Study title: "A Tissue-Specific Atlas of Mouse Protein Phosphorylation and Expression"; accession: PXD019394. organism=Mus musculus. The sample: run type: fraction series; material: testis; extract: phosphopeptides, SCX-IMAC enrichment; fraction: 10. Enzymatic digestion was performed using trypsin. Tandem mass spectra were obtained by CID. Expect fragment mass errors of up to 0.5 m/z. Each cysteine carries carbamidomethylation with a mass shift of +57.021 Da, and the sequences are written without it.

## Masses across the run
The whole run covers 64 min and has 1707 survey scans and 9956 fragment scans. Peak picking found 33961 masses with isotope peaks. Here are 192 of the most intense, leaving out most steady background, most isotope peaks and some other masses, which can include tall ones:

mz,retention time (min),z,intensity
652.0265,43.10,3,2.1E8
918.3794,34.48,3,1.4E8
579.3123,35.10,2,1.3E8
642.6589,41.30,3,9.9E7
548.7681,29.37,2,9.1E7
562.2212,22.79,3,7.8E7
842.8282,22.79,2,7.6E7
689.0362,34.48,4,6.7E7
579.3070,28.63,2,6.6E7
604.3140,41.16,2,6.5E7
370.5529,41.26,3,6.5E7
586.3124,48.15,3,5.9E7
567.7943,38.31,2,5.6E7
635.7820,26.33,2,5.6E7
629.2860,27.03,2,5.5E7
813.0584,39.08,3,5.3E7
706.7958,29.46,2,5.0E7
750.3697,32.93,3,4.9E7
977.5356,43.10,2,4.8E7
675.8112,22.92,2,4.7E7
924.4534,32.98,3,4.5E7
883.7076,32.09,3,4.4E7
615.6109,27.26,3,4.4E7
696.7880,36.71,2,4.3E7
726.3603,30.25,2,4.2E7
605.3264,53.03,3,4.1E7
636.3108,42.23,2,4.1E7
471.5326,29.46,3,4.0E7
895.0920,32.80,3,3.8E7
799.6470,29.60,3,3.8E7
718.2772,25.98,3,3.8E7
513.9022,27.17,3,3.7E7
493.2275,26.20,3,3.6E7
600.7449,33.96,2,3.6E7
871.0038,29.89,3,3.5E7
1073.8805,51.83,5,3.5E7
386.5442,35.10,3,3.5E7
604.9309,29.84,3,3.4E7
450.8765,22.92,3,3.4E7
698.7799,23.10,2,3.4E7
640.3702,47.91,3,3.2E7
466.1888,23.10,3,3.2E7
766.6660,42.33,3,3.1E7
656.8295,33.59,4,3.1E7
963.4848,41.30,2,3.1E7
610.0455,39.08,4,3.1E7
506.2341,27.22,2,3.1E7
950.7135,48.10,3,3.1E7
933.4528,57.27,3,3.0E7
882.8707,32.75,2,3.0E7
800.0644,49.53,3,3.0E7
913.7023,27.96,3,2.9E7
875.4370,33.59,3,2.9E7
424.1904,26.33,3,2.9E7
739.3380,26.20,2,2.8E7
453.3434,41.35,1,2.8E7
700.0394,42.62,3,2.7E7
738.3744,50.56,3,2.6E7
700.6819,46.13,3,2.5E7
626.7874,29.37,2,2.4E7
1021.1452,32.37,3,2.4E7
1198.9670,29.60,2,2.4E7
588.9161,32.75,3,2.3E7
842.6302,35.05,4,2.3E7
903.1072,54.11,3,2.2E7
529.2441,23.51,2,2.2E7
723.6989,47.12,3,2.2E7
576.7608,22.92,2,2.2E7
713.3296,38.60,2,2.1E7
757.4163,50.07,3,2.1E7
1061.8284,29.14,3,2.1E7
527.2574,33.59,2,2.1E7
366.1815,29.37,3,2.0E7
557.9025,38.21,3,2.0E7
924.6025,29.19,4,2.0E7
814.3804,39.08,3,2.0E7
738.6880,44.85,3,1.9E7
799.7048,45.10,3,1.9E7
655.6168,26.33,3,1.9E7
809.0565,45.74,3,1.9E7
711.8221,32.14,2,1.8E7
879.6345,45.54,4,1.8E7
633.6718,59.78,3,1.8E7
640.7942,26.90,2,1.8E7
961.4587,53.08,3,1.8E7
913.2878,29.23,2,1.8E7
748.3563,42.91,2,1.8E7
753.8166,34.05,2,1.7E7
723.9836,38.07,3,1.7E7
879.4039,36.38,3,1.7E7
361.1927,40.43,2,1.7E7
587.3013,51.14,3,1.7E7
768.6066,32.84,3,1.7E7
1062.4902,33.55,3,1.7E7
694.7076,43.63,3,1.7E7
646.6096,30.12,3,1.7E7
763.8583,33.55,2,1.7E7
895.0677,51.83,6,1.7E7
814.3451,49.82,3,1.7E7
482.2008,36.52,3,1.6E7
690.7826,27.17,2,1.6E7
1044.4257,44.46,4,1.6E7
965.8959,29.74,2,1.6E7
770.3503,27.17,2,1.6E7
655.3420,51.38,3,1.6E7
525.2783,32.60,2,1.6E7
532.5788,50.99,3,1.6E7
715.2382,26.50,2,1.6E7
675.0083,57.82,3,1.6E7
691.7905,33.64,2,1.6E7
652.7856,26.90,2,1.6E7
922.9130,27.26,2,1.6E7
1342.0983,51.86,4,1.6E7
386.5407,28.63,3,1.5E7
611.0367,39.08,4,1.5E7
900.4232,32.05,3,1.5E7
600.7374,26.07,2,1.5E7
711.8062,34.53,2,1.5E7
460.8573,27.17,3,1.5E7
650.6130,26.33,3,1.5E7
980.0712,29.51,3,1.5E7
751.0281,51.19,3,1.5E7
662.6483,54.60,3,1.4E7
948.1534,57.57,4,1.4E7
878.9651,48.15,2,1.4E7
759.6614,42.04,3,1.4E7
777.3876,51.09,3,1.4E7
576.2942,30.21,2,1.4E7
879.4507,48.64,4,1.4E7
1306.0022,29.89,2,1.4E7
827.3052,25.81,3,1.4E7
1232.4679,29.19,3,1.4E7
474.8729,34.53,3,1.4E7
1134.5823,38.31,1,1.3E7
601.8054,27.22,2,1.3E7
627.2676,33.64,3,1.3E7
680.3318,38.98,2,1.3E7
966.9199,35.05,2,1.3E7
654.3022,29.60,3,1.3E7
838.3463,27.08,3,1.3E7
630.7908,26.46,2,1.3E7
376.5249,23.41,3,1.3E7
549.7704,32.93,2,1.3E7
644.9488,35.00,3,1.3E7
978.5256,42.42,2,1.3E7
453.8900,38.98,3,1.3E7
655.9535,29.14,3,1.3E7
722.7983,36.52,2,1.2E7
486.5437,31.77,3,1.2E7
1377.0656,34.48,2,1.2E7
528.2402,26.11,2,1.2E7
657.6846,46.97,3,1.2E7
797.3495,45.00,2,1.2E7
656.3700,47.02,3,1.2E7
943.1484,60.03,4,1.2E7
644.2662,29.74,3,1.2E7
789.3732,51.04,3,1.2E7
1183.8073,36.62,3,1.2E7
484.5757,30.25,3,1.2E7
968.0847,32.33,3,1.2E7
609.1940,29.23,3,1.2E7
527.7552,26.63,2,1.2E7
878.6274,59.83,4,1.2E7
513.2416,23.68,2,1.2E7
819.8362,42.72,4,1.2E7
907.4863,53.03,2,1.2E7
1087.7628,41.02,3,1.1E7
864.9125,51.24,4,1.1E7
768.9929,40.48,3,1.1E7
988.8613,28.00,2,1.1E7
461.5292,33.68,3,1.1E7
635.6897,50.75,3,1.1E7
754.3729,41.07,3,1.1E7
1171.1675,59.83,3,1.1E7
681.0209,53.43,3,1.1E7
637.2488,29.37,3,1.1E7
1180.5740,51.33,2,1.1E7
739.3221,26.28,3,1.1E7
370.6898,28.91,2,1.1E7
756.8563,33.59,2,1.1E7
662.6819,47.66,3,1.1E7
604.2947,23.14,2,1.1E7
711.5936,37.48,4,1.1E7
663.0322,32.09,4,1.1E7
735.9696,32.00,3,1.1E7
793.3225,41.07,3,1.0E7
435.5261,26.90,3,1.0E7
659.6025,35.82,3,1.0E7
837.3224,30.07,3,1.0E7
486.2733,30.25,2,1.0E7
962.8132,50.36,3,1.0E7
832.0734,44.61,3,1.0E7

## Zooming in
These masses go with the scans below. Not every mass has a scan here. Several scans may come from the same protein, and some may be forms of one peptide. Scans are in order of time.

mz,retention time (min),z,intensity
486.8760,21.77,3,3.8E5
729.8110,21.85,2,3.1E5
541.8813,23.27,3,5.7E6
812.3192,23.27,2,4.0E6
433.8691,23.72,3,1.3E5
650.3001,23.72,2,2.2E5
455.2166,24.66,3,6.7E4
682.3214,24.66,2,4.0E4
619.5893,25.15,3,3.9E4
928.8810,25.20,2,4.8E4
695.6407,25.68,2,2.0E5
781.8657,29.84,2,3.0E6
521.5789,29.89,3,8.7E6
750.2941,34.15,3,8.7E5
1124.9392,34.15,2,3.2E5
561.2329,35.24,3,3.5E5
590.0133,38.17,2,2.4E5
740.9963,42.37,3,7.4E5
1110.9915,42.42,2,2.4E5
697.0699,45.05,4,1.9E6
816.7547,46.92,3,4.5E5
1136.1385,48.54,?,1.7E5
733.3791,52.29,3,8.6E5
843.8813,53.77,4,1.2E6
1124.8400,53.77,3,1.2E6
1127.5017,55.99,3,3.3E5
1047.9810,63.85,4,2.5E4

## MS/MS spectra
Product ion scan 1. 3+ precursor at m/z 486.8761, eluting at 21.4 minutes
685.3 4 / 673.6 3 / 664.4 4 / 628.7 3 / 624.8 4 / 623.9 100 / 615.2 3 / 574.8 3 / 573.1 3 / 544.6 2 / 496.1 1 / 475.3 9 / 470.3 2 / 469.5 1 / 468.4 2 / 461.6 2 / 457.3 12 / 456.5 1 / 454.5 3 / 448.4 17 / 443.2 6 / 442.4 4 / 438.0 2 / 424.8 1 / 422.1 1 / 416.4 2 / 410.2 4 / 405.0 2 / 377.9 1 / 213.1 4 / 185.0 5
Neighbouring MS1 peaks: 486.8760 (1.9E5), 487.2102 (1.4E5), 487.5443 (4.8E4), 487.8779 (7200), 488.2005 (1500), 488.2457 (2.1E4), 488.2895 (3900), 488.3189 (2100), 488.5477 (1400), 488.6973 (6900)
Peak labels: y10^2 623.9; y11^2 +V 673.6; b2 +LV 213.1; y5-18 685.3; y10-98^2 574.8
Putative peptide: LVTGDRNNS(ph)SCR
ID confidence: 90%
Other possibilities: LVTGDRNNSS(ph)CR [5%]
Positional isomers that this scan does not fully resolve.

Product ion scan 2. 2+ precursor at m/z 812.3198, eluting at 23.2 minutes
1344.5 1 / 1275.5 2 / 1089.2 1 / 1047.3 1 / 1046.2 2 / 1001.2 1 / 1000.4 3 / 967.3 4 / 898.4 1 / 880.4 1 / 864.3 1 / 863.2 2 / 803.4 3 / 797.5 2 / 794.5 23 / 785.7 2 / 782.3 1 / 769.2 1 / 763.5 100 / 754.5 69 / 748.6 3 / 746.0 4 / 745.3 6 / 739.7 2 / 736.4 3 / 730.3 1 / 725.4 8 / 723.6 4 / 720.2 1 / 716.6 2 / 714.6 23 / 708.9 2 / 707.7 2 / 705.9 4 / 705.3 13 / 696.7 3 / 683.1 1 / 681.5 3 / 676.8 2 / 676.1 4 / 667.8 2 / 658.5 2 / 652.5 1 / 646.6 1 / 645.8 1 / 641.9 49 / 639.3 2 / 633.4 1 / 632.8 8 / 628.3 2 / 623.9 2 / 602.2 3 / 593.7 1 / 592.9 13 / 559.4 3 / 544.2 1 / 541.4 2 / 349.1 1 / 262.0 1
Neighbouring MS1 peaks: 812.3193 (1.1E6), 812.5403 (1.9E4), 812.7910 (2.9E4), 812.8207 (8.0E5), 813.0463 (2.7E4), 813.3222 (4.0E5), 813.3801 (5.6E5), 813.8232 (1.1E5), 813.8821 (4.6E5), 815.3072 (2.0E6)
Peak labels: y5 559.4; y8 +HHS(ph) 1000.4; y11^2 +PGQ 641.9; b11 1275.5; y5-18 541.4; y11-98^2 592.9; b9-98 967.3; precursor-98^2 763.5; precursor-18^2 803.4; y8 isotope 1001.2
Putative peptide: SSS(ph)PGQHHS(ph)PLSSR
ID confidence: 95%
Other possibilities: none

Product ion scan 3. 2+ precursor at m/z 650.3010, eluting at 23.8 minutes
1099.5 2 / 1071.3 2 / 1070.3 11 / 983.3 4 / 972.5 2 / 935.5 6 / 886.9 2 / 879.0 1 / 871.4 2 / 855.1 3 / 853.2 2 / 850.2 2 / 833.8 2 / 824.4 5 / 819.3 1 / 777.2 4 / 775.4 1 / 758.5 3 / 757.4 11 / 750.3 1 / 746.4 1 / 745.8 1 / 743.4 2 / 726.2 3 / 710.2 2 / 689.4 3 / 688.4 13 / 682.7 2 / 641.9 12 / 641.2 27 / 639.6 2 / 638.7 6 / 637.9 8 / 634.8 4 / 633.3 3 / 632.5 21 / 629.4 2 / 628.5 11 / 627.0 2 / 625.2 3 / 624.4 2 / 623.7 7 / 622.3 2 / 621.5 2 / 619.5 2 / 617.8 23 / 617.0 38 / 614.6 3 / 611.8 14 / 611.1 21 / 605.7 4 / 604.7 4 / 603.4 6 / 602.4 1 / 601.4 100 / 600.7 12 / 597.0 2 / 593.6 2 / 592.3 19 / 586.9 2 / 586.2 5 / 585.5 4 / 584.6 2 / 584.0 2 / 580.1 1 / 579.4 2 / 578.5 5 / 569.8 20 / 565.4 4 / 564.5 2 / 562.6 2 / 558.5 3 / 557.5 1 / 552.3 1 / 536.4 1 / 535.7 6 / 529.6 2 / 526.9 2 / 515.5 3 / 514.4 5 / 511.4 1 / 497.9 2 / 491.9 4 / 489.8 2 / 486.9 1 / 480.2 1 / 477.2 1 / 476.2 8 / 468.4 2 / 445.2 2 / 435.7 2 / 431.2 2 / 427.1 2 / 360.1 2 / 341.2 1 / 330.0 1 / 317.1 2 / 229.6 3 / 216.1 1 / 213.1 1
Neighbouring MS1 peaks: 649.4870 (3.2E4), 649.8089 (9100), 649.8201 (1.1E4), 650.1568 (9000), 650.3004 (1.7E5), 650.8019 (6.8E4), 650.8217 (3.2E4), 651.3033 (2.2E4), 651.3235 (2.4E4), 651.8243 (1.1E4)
Peak labels: y4 476.2; y6 +PD 688.4; y8 +KS(ph) 983.3; y9 +S 1070.3; y9^2 535.7; b3 +TQS 317.1; b4 +K 445.2; b7 +S(ph)PD 824.4; y7-98 757.4; y9-98 972.5; b4-18 427.1; b6-98 611.1; b7-98 726.2; precursor-98^2 601.4; precursor-18^2 641.2; y4 isotope 477.2; y6 isotope 689.4; y7-98 isotope 758.5; y9 isotope 1071.3
Putative peptide: TQSKS(ph)PDSTLR
ID confidence: 98%
Other possibilities: none

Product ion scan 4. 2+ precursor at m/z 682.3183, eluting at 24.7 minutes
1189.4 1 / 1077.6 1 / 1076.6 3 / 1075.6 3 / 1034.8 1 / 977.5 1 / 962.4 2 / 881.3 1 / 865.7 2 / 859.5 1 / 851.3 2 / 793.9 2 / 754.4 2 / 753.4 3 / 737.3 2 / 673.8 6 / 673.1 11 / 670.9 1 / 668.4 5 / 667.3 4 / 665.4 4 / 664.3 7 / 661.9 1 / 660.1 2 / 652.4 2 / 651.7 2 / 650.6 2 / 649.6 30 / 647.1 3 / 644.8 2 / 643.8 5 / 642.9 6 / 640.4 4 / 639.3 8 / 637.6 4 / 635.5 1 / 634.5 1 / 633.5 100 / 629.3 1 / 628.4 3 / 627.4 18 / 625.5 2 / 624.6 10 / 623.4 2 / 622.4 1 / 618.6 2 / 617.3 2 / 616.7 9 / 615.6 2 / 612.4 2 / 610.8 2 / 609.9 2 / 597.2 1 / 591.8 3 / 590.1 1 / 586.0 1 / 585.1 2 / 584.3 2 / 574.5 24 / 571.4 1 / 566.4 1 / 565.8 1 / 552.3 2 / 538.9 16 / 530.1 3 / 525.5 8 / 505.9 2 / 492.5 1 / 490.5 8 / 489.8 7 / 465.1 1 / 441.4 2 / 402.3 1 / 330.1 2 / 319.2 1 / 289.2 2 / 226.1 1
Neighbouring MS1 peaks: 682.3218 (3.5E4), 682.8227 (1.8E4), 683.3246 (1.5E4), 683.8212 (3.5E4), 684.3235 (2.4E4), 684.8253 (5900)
Peak labels: y2 +NR 289.2; y5 +PQI 627.4; y9 1076.6; y9^2 538.9; y10^2 +A 574.5; b7 737.3; b10 +PQI 1075.6; y7-98 753.4; y10-98^2 525.5; b7-98 639.3; b10-98 977.5; precursor-98^2 633.5; precursor-18^2 673.1; y5 isotope 628.4; b7-98 isotope 640.4; y7-98 isotope 754.4; y9 isotope 1077.6
Putative peptide: SEAPKGS(ph)PQINR
ID confidence: 99%
Other possibilities: none

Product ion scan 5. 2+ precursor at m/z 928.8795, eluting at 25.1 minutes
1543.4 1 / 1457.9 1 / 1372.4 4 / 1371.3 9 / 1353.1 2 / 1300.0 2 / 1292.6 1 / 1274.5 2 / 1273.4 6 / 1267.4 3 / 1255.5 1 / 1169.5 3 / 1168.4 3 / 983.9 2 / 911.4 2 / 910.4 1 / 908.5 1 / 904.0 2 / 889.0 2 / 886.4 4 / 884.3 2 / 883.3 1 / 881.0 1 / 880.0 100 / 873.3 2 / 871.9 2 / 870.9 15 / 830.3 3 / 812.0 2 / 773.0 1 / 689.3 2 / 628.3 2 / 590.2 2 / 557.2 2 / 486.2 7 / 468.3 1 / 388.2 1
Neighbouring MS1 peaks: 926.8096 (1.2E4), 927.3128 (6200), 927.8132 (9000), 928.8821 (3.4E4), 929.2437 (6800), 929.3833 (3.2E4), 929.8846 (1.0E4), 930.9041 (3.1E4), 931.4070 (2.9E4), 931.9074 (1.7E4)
Peak labels: y4 486.2; y6 +AA 628.3; y8 +EE 886.4; y10 +S(ph)D 1168.4; y11 +V 1267.4; b4 388.2; b6 +SD 590.2; b7 +V 689.3; b13 1371.3; y11-98 1169.5; b9-98 873.3; b13-98 1273.4; precursor-98^2 880.0; b13-98 isotope 1274.5; b13 isotope 1372.4
Putative peptide: SKGDSDVS(ph)DEEAAPQNK
ID confidence: 99%
Other possibilities: none

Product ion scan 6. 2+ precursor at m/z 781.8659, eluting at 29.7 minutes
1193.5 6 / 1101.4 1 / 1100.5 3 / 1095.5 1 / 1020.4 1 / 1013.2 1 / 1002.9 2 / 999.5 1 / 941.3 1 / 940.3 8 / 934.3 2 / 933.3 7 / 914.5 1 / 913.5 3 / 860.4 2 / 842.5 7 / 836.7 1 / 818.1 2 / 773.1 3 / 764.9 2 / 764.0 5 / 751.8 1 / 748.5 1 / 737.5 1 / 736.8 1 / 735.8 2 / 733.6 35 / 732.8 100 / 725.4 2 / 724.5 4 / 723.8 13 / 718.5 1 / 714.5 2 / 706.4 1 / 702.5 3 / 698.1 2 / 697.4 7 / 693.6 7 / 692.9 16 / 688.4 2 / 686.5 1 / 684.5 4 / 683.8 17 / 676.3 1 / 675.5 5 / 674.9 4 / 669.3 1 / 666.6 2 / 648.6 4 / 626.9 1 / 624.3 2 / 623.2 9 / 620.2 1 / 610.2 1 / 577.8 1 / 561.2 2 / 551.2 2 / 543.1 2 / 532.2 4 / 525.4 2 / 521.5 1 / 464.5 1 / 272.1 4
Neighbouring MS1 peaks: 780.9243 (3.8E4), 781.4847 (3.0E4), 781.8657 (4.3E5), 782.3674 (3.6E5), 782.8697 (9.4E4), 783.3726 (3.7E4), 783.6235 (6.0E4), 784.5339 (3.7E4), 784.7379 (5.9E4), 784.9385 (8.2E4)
Peak labels: y2 +PR 272.1; y5 +PSS(ph) 623.2; y8 +PGR 933.3; y9 +S(ph) 1100.5; b8 940.3; y5-98 525.4; b5-98 532.2; b8-98 842.5; b11-98 1193.5; y12-18^2 or y12-17^2 723.8; precursor-98^2 732.8; y5 isotope 624.3; y8 isotope 934.3; b8 isotope 941.3; y9 isotope 1101.4
Putative peptide: VLLHS(ph)PGRPSS(ph)PR
ID confidence: 85%
Other possibilities: VLLHS(ph)PGRPS(ph)SPR [15%]
Positional isomers that this scan does not fully resolve.

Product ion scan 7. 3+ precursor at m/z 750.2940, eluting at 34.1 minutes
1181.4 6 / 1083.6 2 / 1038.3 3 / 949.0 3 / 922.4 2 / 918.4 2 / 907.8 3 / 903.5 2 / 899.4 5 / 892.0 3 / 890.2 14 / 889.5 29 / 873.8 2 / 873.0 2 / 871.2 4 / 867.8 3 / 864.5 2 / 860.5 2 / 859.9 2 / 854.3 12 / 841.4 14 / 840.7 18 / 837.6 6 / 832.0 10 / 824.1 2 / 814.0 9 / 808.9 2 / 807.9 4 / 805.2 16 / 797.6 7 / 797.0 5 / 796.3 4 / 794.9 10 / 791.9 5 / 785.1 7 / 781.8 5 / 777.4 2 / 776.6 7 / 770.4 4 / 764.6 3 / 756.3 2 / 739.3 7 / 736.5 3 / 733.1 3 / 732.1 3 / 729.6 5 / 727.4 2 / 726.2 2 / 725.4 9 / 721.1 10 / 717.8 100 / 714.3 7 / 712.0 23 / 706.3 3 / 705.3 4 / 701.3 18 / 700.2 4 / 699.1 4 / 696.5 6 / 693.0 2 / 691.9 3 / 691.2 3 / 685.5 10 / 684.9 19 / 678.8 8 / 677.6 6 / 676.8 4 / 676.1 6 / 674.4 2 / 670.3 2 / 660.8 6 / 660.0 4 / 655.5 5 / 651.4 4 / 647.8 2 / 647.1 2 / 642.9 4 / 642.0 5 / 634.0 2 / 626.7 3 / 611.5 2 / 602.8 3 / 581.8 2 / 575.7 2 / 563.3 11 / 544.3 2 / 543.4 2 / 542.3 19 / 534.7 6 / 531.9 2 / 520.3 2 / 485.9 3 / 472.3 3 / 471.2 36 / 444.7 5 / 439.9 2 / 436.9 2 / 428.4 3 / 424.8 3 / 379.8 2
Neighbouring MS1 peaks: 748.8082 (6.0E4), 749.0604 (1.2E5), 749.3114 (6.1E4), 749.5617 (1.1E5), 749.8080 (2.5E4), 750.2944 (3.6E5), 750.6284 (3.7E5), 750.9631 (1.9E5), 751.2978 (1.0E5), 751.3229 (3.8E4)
Peak labels: y4 471.2; y5 +A 542.3; y7 +DI 770.4; y8 +E 899.4; y10 +S(ph)D 1181.4; y13^2 +PT(ph)E 794.9; b13^2 854.3; b14^2 +A 890.2; b5-98 563.3; b7-98 841.4; b10-98^2 626.7; b13-98^2 805.2; b14-98^2 840.7; b15-98^2 889.5; precursor-98^3 717.8; y4 isotope 472.3; y5 isotope 543.4
Putative peptide: RHS(ph)SLPT(ph)ES(ph)DEDIAPAQR
ID confidence: 50%
Other possibilities: RHSS(ph)LPT(ph)ES(ph)DEDIAPAQR [40%]; RHS(ph)S(ph)LPTES(ph)DEDIAPAQR [10%]
Positional isomers that this scan does not fully resolve.

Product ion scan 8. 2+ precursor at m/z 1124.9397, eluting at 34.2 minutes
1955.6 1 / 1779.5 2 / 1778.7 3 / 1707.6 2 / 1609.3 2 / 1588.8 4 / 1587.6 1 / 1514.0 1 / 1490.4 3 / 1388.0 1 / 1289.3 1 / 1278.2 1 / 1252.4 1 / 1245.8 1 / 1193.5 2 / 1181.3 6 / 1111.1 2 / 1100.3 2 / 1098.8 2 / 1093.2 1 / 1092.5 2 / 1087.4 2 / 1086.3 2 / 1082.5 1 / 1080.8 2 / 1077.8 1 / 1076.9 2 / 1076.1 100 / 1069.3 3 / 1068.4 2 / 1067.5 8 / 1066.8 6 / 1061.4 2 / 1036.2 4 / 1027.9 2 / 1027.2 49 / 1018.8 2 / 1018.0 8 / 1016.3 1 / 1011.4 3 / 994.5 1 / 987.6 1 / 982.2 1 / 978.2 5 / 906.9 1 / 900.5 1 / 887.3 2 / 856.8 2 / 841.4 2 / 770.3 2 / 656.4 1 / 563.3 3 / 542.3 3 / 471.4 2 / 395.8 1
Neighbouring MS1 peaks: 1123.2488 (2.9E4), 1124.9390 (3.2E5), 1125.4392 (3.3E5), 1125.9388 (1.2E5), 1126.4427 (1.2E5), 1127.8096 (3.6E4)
Peak labels: y4 471.4; y5 +A 542.3; y10 1181.3; y13 +PT(ph)E 1588.8; y16^2 +S(ph)SL 978.2; b14 1778.7; y13-98 1490.4; b5-98 563.3; b7-98 841.4; b10-98 1252.4; precursor-98^2 1076.1; b14 isotope 1779.5
Putative peptide: RHS(ph)SLPT(ph)ES(ph)DEDIAPAQR
ID confidence: 40%
Other possibilities: RHSS(ph)LPT(ph)ES(ph)DEDIAPAQR [40%]; other [20%]
Positional isomers that this scan does not fully resolve.

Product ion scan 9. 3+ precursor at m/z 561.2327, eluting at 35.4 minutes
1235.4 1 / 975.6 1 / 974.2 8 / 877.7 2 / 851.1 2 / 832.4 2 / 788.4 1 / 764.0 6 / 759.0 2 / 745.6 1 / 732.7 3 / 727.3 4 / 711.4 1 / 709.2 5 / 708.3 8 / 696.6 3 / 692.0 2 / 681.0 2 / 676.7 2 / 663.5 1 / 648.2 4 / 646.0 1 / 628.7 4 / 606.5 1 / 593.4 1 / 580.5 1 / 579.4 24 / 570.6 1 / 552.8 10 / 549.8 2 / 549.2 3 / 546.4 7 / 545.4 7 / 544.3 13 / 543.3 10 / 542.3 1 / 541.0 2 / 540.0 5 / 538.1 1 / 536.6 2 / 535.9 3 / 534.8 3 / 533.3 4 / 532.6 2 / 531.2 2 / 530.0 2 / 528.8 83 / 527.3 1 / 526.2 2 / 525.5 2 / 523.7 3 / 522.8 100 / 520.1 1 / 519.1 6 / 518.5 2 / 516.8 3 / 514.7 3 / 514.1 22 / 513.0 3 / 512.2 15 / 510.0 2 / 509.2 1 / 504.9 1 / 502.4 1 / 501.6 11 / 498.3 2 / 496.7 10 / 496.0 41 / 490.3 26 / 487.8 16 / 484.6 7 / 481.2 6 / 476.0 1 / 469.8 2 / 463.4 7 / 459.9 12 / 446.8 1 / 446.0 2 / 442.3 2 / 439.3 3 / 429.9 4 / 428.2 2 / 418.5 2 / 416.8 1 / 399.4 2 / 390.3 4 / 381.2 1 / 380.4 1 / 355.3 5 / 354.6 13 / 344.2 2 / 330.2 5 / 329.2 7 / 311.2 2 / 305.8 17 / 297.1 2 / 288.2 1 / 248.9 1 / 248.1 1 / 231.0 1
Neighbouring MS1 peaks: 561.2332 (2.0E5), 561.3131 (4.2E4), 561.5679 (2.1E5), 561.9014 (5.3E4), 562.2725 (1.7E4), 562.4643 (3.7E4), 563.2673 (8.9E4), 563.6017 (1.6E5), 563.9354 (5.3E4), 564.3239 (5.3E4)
Peak labels: y3 +PGR 329.2; y4 +S(ph) 496.0; y8 974.2; y8^2 487.8; b5 708.3; b7^2 +PL 459.9; y9-98^2 496.7; b5-98^2 305.8; b5^2 or b6-98^2 354.6; b8-17^2 or b8-18^2 501.6; precursor-98^3 528.8
Putative peptide: RRIS(ph)DPLTS(ph)S(ph)PGR
ID confidence: 80%
Other possibilities: RRIS(ph)DPLT(ph)SS(ph)PGR [15%]
Positional isomers that this scan does not fully resolve.

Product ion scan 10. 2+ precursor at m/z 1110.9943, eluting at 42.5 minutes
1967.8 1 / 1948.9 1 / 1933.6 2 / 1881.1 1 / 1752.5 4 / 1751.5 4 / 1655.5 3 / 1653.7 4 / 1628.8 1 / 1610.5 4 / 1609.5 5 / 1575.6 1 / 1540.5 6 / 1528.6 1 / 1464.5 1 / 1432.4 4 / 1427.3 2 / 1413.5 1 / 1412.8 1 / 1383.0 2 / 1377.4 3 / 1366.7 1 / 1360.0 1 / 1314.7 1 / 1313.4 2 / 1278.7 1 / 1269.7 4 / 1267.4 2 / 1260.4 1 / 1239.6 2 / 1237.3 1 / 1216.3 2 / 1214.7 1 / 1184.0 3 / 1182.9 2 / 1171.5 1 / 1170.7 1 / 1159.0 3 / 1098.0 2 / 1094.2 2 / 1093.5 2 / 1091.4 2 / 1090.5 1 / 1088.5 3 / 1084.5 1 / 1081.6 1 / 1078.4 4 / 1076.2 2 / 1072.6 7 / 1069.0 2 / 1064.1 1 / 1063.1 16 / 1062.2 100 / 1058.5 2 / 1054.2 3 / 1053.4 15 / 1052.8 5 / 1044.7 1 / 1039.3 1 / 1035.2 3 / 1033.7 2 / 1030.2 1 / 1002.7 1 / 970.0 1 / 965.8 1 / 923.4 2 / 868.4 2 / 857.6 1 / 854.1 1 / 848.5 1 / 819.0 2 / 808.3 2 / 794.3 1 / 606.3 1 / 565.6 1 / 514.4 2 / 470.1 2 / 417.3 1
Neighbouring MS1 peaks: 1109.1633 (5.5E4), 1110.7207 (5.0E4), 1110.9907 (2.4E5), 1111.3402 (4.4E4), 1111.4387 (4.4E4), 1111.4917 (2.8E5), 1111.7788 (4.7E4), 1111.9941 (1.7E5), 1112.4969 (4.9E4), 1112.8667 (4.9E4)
Peak labels: y4 514.4; y14 1751.5; b4 470.1; b11 1267.4; b13 +CL 1540.5; b16 +S(ph)PE 1933.6; y9-98 1072.6; y14-98 1653.7; y17-98^2 1033.7; b14-98 1609.5; b17-98 1948.9; a11 1239.6; precursor-98^2 1062.2; b14-98 isotope 1610.5; y14 isotope 1752.5
Putative peptide: GHFQPLENQSECLS(ph)PELR
ID confidence: 99%
Other possibilities: none

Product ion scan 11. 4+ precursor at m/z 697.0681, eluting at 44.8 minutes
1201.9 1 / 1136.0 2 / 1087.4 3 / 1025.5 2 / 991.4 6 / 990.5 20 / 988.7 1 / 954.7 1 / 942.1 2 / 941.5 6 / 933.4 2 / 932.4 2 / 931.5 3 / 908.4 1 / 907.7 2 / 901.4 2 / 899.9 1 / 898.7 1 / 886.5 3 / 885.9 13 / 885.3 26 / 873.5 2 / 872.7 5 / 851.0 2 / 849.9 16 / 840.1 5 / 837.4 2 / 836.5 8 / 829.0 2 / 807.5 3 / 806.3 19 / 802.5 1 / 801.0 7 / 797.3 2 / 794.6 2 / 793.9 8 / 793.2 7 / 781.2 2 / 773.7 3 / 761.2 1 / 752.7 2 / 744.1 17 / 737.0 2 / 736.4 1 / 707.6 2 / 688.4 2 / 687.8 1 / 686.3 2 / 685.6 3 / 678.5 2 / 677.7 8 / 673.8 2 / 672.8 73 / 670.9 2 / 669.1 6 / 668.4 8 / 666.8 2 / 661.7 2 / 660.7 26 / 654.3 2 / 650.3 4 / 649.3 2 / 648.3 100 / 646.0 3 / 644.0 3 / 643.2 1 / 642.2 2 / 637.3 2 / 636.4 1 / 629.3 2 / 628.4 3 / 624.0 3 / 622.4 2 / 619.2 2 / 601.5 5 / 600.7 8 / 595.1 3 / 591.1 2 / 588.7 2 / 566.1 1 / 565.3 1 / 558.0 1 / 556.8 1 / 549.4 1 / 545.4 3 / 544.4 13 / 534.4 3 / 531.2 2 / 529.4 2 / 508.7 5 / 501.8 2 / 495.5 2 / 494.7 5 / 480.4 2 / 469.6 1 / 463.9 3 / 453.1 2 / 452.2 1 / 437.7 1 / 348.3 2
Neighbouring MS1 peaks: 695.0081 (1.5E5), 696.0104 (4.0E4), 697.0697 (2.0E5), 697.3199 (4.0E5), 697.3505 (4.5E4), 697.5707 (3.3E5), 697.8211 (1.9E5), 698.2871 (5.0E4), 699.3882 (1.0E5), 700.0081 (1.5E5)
Peak labels: y14^2 885.3; y16^3 +PL 660.7; b8 806.3; y13-98^2 801.0; y14-98^2 836.5; y16-98^2 941.5; b11^2 or y8^2 544.4; y11^2 or y12-98^2 744.1; y13^2 or b16^2 849.9; y16^2 or y7 990.5; precursor-98^4 672.8; b8 isotope 807.5
Putative peptide: VAAGHELQPLAIVDQRPS(ph)S(ph)RASS(ph)R
ID confidence: 35%
Other possibilities: VAAGHELQPLAIVDQRPS(ph)S(ph)RAS(ph)SR [35%]; VAAGHELQPLAIVDQRPS(ph)SRAS(ph)S(ph)R [15%]; VAAGHELQPLAIVDQRPSS(ph)RAS(ph)S(ph)R [5%]
Positional isomers that this scan does not fully resolve.

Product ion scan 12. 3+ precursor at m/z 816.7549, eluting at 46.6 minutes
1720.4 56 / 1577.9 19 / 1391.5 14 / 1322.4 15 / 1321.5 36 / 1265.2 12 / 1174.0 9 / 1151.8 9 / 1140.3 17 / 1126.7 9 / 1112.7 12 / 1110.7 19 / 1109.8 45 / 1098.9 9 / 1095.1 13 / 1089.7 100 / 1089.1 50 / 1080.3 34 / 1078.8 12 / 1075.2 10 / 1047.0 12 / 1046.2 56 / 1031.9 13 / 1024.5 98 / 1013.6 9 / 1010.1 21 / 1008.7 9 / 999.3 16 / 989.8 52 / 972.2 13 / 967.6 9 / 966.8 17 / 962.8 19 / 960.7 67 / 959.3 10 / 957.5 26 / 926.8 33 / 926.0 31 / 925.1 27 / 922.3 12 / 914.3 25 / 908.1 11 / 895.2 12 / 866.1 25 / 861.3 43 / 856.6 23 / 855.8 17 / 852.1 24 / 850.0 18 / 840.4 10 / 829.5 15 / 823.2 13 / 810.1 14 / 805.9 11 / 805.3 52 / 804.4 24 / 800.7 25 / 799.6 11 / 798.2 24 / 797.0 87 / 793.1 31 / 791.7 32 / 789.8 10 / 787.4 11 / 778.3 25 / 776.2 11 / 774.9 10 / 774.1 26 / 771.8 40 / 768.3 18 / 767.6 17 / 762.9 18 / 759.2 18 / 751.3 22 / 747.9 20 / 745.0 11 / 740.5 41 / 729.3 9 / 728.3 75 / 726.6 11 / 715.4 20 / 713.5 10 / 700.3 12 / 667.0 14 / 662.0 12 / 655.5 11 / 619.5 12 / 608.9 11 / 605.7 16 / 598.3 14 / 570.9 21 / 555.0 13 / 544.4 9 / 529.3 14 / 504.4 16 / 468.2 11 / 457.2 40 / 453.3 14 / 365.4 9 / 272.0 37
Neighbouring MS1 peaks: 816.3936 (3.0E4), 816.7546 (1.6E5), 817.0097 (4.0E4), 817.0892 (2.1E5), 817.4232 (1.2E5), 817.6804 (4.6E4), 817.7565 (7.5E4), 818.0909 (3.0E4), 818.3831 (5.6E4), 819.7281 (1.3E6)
Peak labels: y2 +PR 272.0; y14^2 797.0; y16^2 +QK 925.1; y17^2 +A 960.7; y18^2 +Q 1024.5; b5 529.3; b13^2 667.0; b19^2 1031.9; b20^2 +D 1089.1; a7 or y12^2 700.3; y6 or b7 728.3; y15^2 or b16^2 861.3
Putative peptide: MLGVQAQKPPPGQWTTPPFDPR
ID confidence: 99%
Other possibilities: none

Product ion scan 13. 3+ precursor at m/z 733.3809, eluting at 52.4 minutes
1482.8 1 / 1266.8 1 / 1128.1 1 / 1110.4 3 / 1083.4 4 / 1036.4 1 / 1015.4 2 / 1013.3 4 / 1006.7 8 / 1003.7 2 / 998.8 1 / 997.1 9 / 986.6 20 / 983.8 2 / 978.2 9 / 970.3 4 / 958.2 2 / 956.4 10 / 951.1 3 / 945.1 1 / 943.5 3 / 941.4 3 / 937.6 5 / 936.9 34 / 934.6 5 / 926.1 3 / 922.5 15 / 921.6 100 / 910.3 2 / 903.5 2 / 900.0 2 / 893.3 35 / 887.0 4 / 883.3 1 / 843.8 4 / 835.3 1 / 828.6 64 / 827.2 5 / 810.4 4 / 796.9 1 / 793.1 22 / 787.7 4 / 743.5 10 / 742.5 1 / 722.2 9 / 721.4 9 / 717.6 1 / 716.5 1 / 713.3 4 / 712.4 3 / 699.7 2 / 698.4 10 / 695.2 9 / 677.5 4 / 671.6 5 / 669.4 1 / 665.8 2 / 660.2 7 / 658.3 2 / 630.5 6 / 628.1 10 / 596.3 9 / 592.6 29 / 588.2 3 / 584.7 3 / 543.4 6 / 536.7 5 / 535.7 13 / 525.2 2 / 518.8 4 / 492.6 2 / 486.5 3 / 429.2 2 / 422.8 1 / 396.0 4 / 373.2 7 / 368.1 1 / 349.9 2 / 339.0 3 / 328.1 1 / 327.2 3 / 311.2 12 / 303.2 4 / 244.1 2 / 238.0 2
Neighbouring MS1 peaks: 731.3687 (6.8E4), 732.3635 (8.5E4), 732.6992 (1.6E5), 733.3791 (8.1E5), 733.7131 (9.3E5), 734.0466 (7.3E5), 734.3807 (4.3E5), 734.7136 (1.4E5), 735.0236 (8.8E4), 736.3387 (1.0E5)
Peak labels: y3 +VVR 373.2; y4 +I 486.5; y6 +PD 698.4; y9^2 +SRE 535.7; y10^2 +I 592.6; y11^2 +A 628.1; y13^2 +CA 743.5; y14^2 +V 793.1; y15^2 +A 828.6; y16^2 +E 893.3; y17^2 +G 921.6; y18^2 +I 978.2; y19^2 +G 1006.7; b3 +EGG 244.1; b8 713.3; b11 +CAA 1015.4; y7-17 810.4; b6-18 525.2; b7-18 596.3; b8-18 695.2
Putative peptide: EGGIGEAVCAAISREPDIVVR
ID confidence: 99%
Other possibilities: none

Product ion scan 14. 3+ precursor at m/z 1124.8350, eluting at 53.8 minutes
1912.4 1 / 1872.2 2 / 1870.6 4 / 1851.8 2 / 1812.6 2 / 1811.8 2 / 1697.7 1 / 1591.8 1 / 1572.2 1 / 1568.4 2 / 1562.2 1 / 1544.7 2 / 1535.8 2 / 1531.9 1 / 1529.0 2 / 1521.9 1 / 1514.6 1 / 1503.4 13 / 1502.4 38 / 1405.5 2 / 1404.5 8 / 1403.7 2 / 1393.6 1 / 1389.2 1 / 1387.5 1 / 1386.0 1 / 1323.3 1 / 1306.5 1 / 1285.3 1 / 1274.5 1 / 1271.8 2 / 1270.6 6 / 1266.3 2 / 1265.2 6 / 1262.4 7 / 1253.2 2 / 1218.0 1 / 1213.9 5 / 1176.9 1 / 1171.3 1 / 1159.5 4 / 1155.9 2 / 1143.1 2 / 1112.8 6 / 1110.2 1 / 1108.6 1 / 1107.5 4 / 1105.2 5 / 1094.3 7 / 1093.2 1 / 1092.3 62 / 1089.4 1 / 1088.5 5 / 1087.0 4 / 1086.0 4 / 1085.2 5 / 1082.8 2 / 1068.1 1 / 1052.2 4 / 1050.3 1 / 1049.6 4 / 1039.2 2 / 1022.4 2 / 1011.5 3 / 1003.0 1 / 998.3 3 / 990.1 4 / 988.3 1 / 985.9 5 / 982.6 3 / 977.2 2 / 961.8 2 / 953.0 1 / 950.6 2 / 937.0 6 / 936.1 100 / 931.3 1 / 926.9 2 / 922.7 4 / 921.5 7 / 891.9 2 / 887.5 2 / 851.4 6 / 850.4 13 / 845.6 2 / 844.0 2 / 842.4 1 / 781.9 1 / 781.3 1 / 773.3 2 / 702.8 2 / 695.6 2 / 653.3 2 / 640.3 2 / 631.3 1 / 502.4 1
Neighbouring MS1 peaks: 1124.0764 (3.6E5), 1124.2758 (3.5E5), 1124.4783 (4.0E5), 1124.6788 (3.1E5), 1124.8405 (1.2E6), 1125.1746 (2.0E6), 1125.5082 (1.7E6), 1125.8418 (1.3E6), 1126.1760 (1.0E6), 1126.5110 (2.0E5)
Peak labels: y5 640.3; y7 +PL 850.4; y9 +WA 1107.5; y10 +Y 1270.6; y15^2 936.1; y19^2 1143.1; y21^2 +MI 1265.2; b8 1088.5; b11 +GEE 1403.7; b12 +V 1502.4; b12-98 1404.5; precursor-98^3 1092.3; y7 isotope 851.4; b8 isotope 1089.4; y9 isotope 1108.6; y10 isotope 1271.8; b12-98 isotope 1405.5; b12 isotope 1503.4
Putative peptide: LRS(ph)YEDMIGEEVPPDQYYWAPLAQHER
ID confidence: 98%
Other possibilities: none

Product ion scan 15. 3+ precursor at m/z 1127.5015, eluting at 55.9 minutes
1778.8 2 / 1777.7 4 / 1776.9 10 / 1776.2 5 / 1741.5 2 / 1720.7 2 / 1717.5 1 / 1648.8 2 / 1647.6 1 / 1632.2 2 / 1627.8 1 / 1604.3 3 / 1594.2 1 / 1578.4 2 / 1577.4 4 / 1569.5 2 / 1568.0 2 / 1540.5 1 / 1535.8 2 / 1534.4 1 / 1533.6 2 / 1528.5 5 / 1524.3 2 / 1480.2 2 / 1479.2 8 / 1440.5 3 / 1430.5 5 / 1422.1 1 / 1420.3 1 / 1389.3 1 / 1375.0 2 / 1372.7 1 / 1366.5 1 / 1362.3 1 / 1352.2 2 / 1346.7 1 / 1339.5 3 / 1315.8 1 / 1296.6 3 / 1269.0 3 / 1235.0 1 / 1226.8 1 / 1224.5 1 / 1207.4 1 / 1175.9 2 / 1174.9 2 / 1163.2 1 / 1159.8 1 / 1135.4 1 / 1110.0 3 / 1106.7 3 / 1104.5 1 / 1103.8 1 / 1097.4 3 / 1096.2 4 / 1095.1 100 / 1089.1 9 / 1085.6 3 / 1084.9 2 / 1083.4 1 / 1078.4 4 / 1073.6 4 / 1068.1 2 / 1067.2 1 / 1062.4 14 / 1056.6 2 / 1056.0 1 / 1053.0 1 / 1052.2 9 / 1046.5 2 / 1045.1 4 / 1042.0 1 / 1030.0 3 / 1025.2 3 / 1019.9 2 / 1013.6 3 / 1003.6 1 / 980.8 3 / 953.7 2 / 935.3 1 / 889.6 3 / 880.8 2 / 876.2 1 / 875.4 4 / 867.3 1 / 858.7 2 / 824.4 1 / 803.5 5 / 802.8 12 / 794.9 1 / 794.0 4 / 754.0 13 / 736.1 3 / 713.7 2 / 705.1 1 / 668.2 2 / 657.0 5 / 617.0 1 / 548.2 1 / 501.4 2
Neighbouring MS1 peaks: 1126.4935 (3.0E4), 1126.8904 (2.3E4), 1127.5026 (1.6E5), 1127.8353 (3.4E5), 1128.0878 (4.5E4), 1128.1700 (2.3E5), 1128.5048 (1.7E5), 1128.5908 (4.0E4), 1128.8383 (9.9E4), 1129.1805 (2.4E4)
Peak labels: y4 501.4; y13^2 802.8; y25^2 1479.2; y27^2 +PV 1577.4; b14 1533.6; b16 +NE 1776.9; b25^2 1440.5; y11-98^2 657.0; y13-98^2 754.0; y15-98^2 875.4; y17-98^2 1025.2; b20-98^2 1078.4; y27^3 or y28-98^3 1052.2; precursor-98^3 1095.1; b14 isotope 1534.4; b16 isotope 1777.7
Putative peptide: KVPVPEGLDLDAWINEPPS(ph)DSES(ph)EDEKPK
ID confidence: 45%
Other possibilities: KVPVPEGLDLDAWINEPPS(ph)DS(ph)ESEDEKPK [30%]; KVPVPEGLDLDAWINEPPSDS(ph)ES(ph)EDEKPK [25%]
Positional isomers that this scan does not fully resolve.

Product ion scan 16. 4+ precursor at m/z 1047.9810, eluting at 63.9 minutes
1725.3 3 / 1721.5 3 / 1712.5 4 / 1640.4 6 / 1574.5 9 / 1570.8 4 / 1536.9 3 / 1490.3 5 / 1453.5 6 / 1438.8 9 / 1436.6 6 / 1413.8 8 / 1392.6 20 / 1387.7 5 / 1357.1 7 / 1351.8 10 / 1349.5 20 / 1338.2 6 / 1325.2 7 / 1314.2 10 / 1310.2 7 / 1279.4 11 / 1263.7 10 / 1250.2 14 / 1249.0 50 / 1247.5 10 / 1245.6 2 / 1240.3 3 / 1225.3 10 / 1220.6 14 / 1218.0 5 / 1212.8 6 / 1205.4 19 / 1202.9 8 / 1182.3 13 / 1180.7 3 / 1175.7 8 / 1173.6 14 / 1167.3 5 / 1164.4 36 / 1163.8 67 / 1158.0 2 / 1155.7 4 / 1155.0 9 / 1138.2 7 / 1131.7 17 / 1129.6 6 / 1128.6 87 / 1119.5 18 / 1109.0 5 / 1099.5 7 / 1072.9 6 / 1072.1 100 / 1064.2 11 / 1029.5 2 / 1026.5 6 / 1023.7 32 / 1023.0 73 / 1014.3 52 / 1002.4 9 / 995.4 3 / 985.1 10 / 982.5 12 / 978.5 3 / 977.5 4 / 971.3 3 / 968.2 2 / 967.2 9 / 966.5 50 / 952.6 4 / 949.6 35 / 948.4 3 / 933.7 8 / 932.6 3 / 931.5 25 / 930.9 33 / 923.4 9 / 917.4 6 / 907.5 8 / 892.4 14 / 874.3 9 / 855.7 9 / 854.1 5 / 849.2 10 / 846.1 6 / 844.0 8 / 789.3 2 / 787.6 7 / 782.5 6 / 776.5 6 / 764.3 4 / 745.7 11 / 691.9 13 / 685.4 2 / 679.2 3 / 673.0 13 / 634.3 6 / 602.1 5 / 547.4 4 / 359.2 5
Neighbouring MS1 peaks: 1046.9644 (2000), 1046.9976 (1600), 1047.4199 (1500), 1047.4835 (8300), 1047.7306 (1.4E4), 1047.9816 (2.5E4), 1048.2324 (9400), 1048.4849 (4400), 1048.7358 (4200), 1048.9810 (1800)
Peak labels: y8 1026.5; y15^2 892.4; y18^2 +DDE 1072.1; y19^2 +L 1128.6; y20^2 +A 1163.8; y21^2 +L 1220.6; y22^2 +G 1249.0; y24^2 +AE 1349.5; y25^2 +E 1413.8; b9 1099.5; b12^2 +VYE 745.7; b14^2 +AE 846.1; b15^2 +G 874.3; b16^2 +L 930.9; b20^2 1138.2; b25^2 1438.8; y14-98 1570.8; y19-18^2 1119.5; y20-18^2 1155.0; b17^2 or b8-18 966.5; b18-18^2 or y17^2 1014.3
Putative peptide: DYRPIPELDVYEAEGLALDDEDVEELTAS(ph)QREAAER selected as M+2
ID confidence: 60%
Other possibilities: DYRPIPELDVYEAEGLALDDEDVEELT(ph)ASQREAAER selected as M+2 [30%]
Positional isomers that this scan does not fully resolve.

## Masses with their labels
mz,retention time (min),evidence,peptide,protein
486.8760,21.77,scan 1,LVTGDRNNS(ph)SCR (site uncertain),Gja1
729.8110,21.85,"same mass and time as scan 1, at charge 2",LVTGDRNNS(ph)SCR (site uncertain),Gja1
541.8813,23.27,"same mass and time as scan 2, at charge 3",SSS(ph)PGQHHS(ph)PLSSR,Zc3h13
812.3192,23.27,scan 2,SSS(ph)PGQHHS(ph)PLSSR,Zc3h13
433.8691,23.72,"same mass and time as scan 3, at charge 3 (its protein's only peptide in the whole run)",TQSKS(ph)PDSTLR,Mgrn1 (rests on one peptide)
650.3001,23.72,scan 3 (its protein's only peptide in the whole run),TQSKS(ph)PDSTLR,Mgrn1 (rests on one peptide)
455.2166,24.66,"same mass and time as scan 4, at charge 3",SEAPKGS(ph)PQINR,Tmcc1
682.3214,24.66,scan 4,SEAPKGS(ph)PQINR,Tmcc1
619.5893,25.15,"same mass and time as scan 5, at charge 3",SKGDSDVS(ph)DEEAAPQNK,Zc3h13
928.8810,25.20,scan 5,SKGDSDVS(ph)DEEAAPQNK,Zc3h13
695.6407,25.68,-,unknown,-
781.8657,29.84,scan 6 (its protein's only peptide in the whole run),VLLHS(ph)PGRPSS(ph)PR (site uncertain),Pdlim2 (rests on one peptide)
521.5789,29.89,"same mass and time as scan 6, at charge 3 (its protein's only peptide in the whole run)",VLLHS(ph)PGRPSS(ph)PR (site uncertain),Pdlim2 (rests on one peptide)
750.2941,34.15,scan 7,RHS(ph)SLPT(ph)ES(ph)DEDIAPAQR (site uncertain),Ap3d1
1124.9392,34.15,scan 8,RHS(ph)SLPT(ph)ES(ph)DEDIAPAQR (only a guess),"Ap3d1, if the peptide is right"
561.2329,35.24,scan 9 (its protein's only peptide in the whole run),RRIS(ph)DPLTS(ph)S(ph)PGR (site uncertain),Mcm2 (rests on one peptide)
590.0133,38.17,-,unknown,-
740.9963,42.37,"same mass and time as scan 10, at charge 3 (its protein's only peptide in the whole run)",GHFQPLENQSECLS(ph)PELR,Znf655 (rests on one peptide)
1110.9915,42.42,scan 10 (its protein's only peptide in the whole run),GHFQPLENQSECLS(ph)PELR,Znf655 (rests on one peptide)
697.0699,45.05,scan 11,VAAGHELQPLAIVDQRPS(ph)S(ph)RASS(ph)R (site uncertain),Gja1
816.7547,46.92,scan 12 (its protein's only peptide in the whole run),MLGVQAQKPPPGQWTTPPFDPR,Cox6b2 (rests on one peptide)
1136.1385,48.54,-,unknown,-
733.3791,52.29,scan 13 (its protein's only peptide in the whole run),EGGIGEAVCAAISREPDIVVR,Tktl2 (rests on one peptide)
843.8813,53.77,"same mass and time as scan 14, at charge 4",LRS(ph)YEDMIGEEVPPDQYYWAPLAQHER,Ctnnd1
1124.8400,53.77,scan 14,LRS(ph)YEDMIGEEVPPDQYYWAPLAQHER,Ctnnd1
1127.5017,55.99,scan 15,KVPVPEGLDLDAWINEPPS(ph)DSES(ph)EDEKPK (site uncertain),Ap3d1
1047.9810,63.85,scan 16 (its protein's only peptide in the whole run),DYRPIPELDVYEAEGLALDDEDVEELTAS(ph)QREAAER selected as M+2 (site uncertain),Mcm2 (rests on one peptide)

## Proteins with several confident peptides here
- Scans 1 and 11: 2 peptides of Gap junction alpha-1 protein (Gja1, P23242). These scans cover residues 288-299 and 347-370 of its 382 residues.
- Scans 2 and 5: 2 peptides of Zinc finger CCCH domain-containing protein 13 (Zc3h13, E9Q784). These scans cover residues 316-329 and 1086-1102 of its 1729 residues.
- Scans 7 and 15: 2 peptides of AP-3 complex subunit delta-1 (Ap3d1, O54774). These scans cover residues 614-642 and 752-769 of its 1199 residues. Scan 8 may belong here too.
- Scans 9 and 16: 2 peptides of DNA replication licensing factor MCM2 (Mcm2, P97310). These scans cover residues 18-30 and 80-115 of its 904 residues.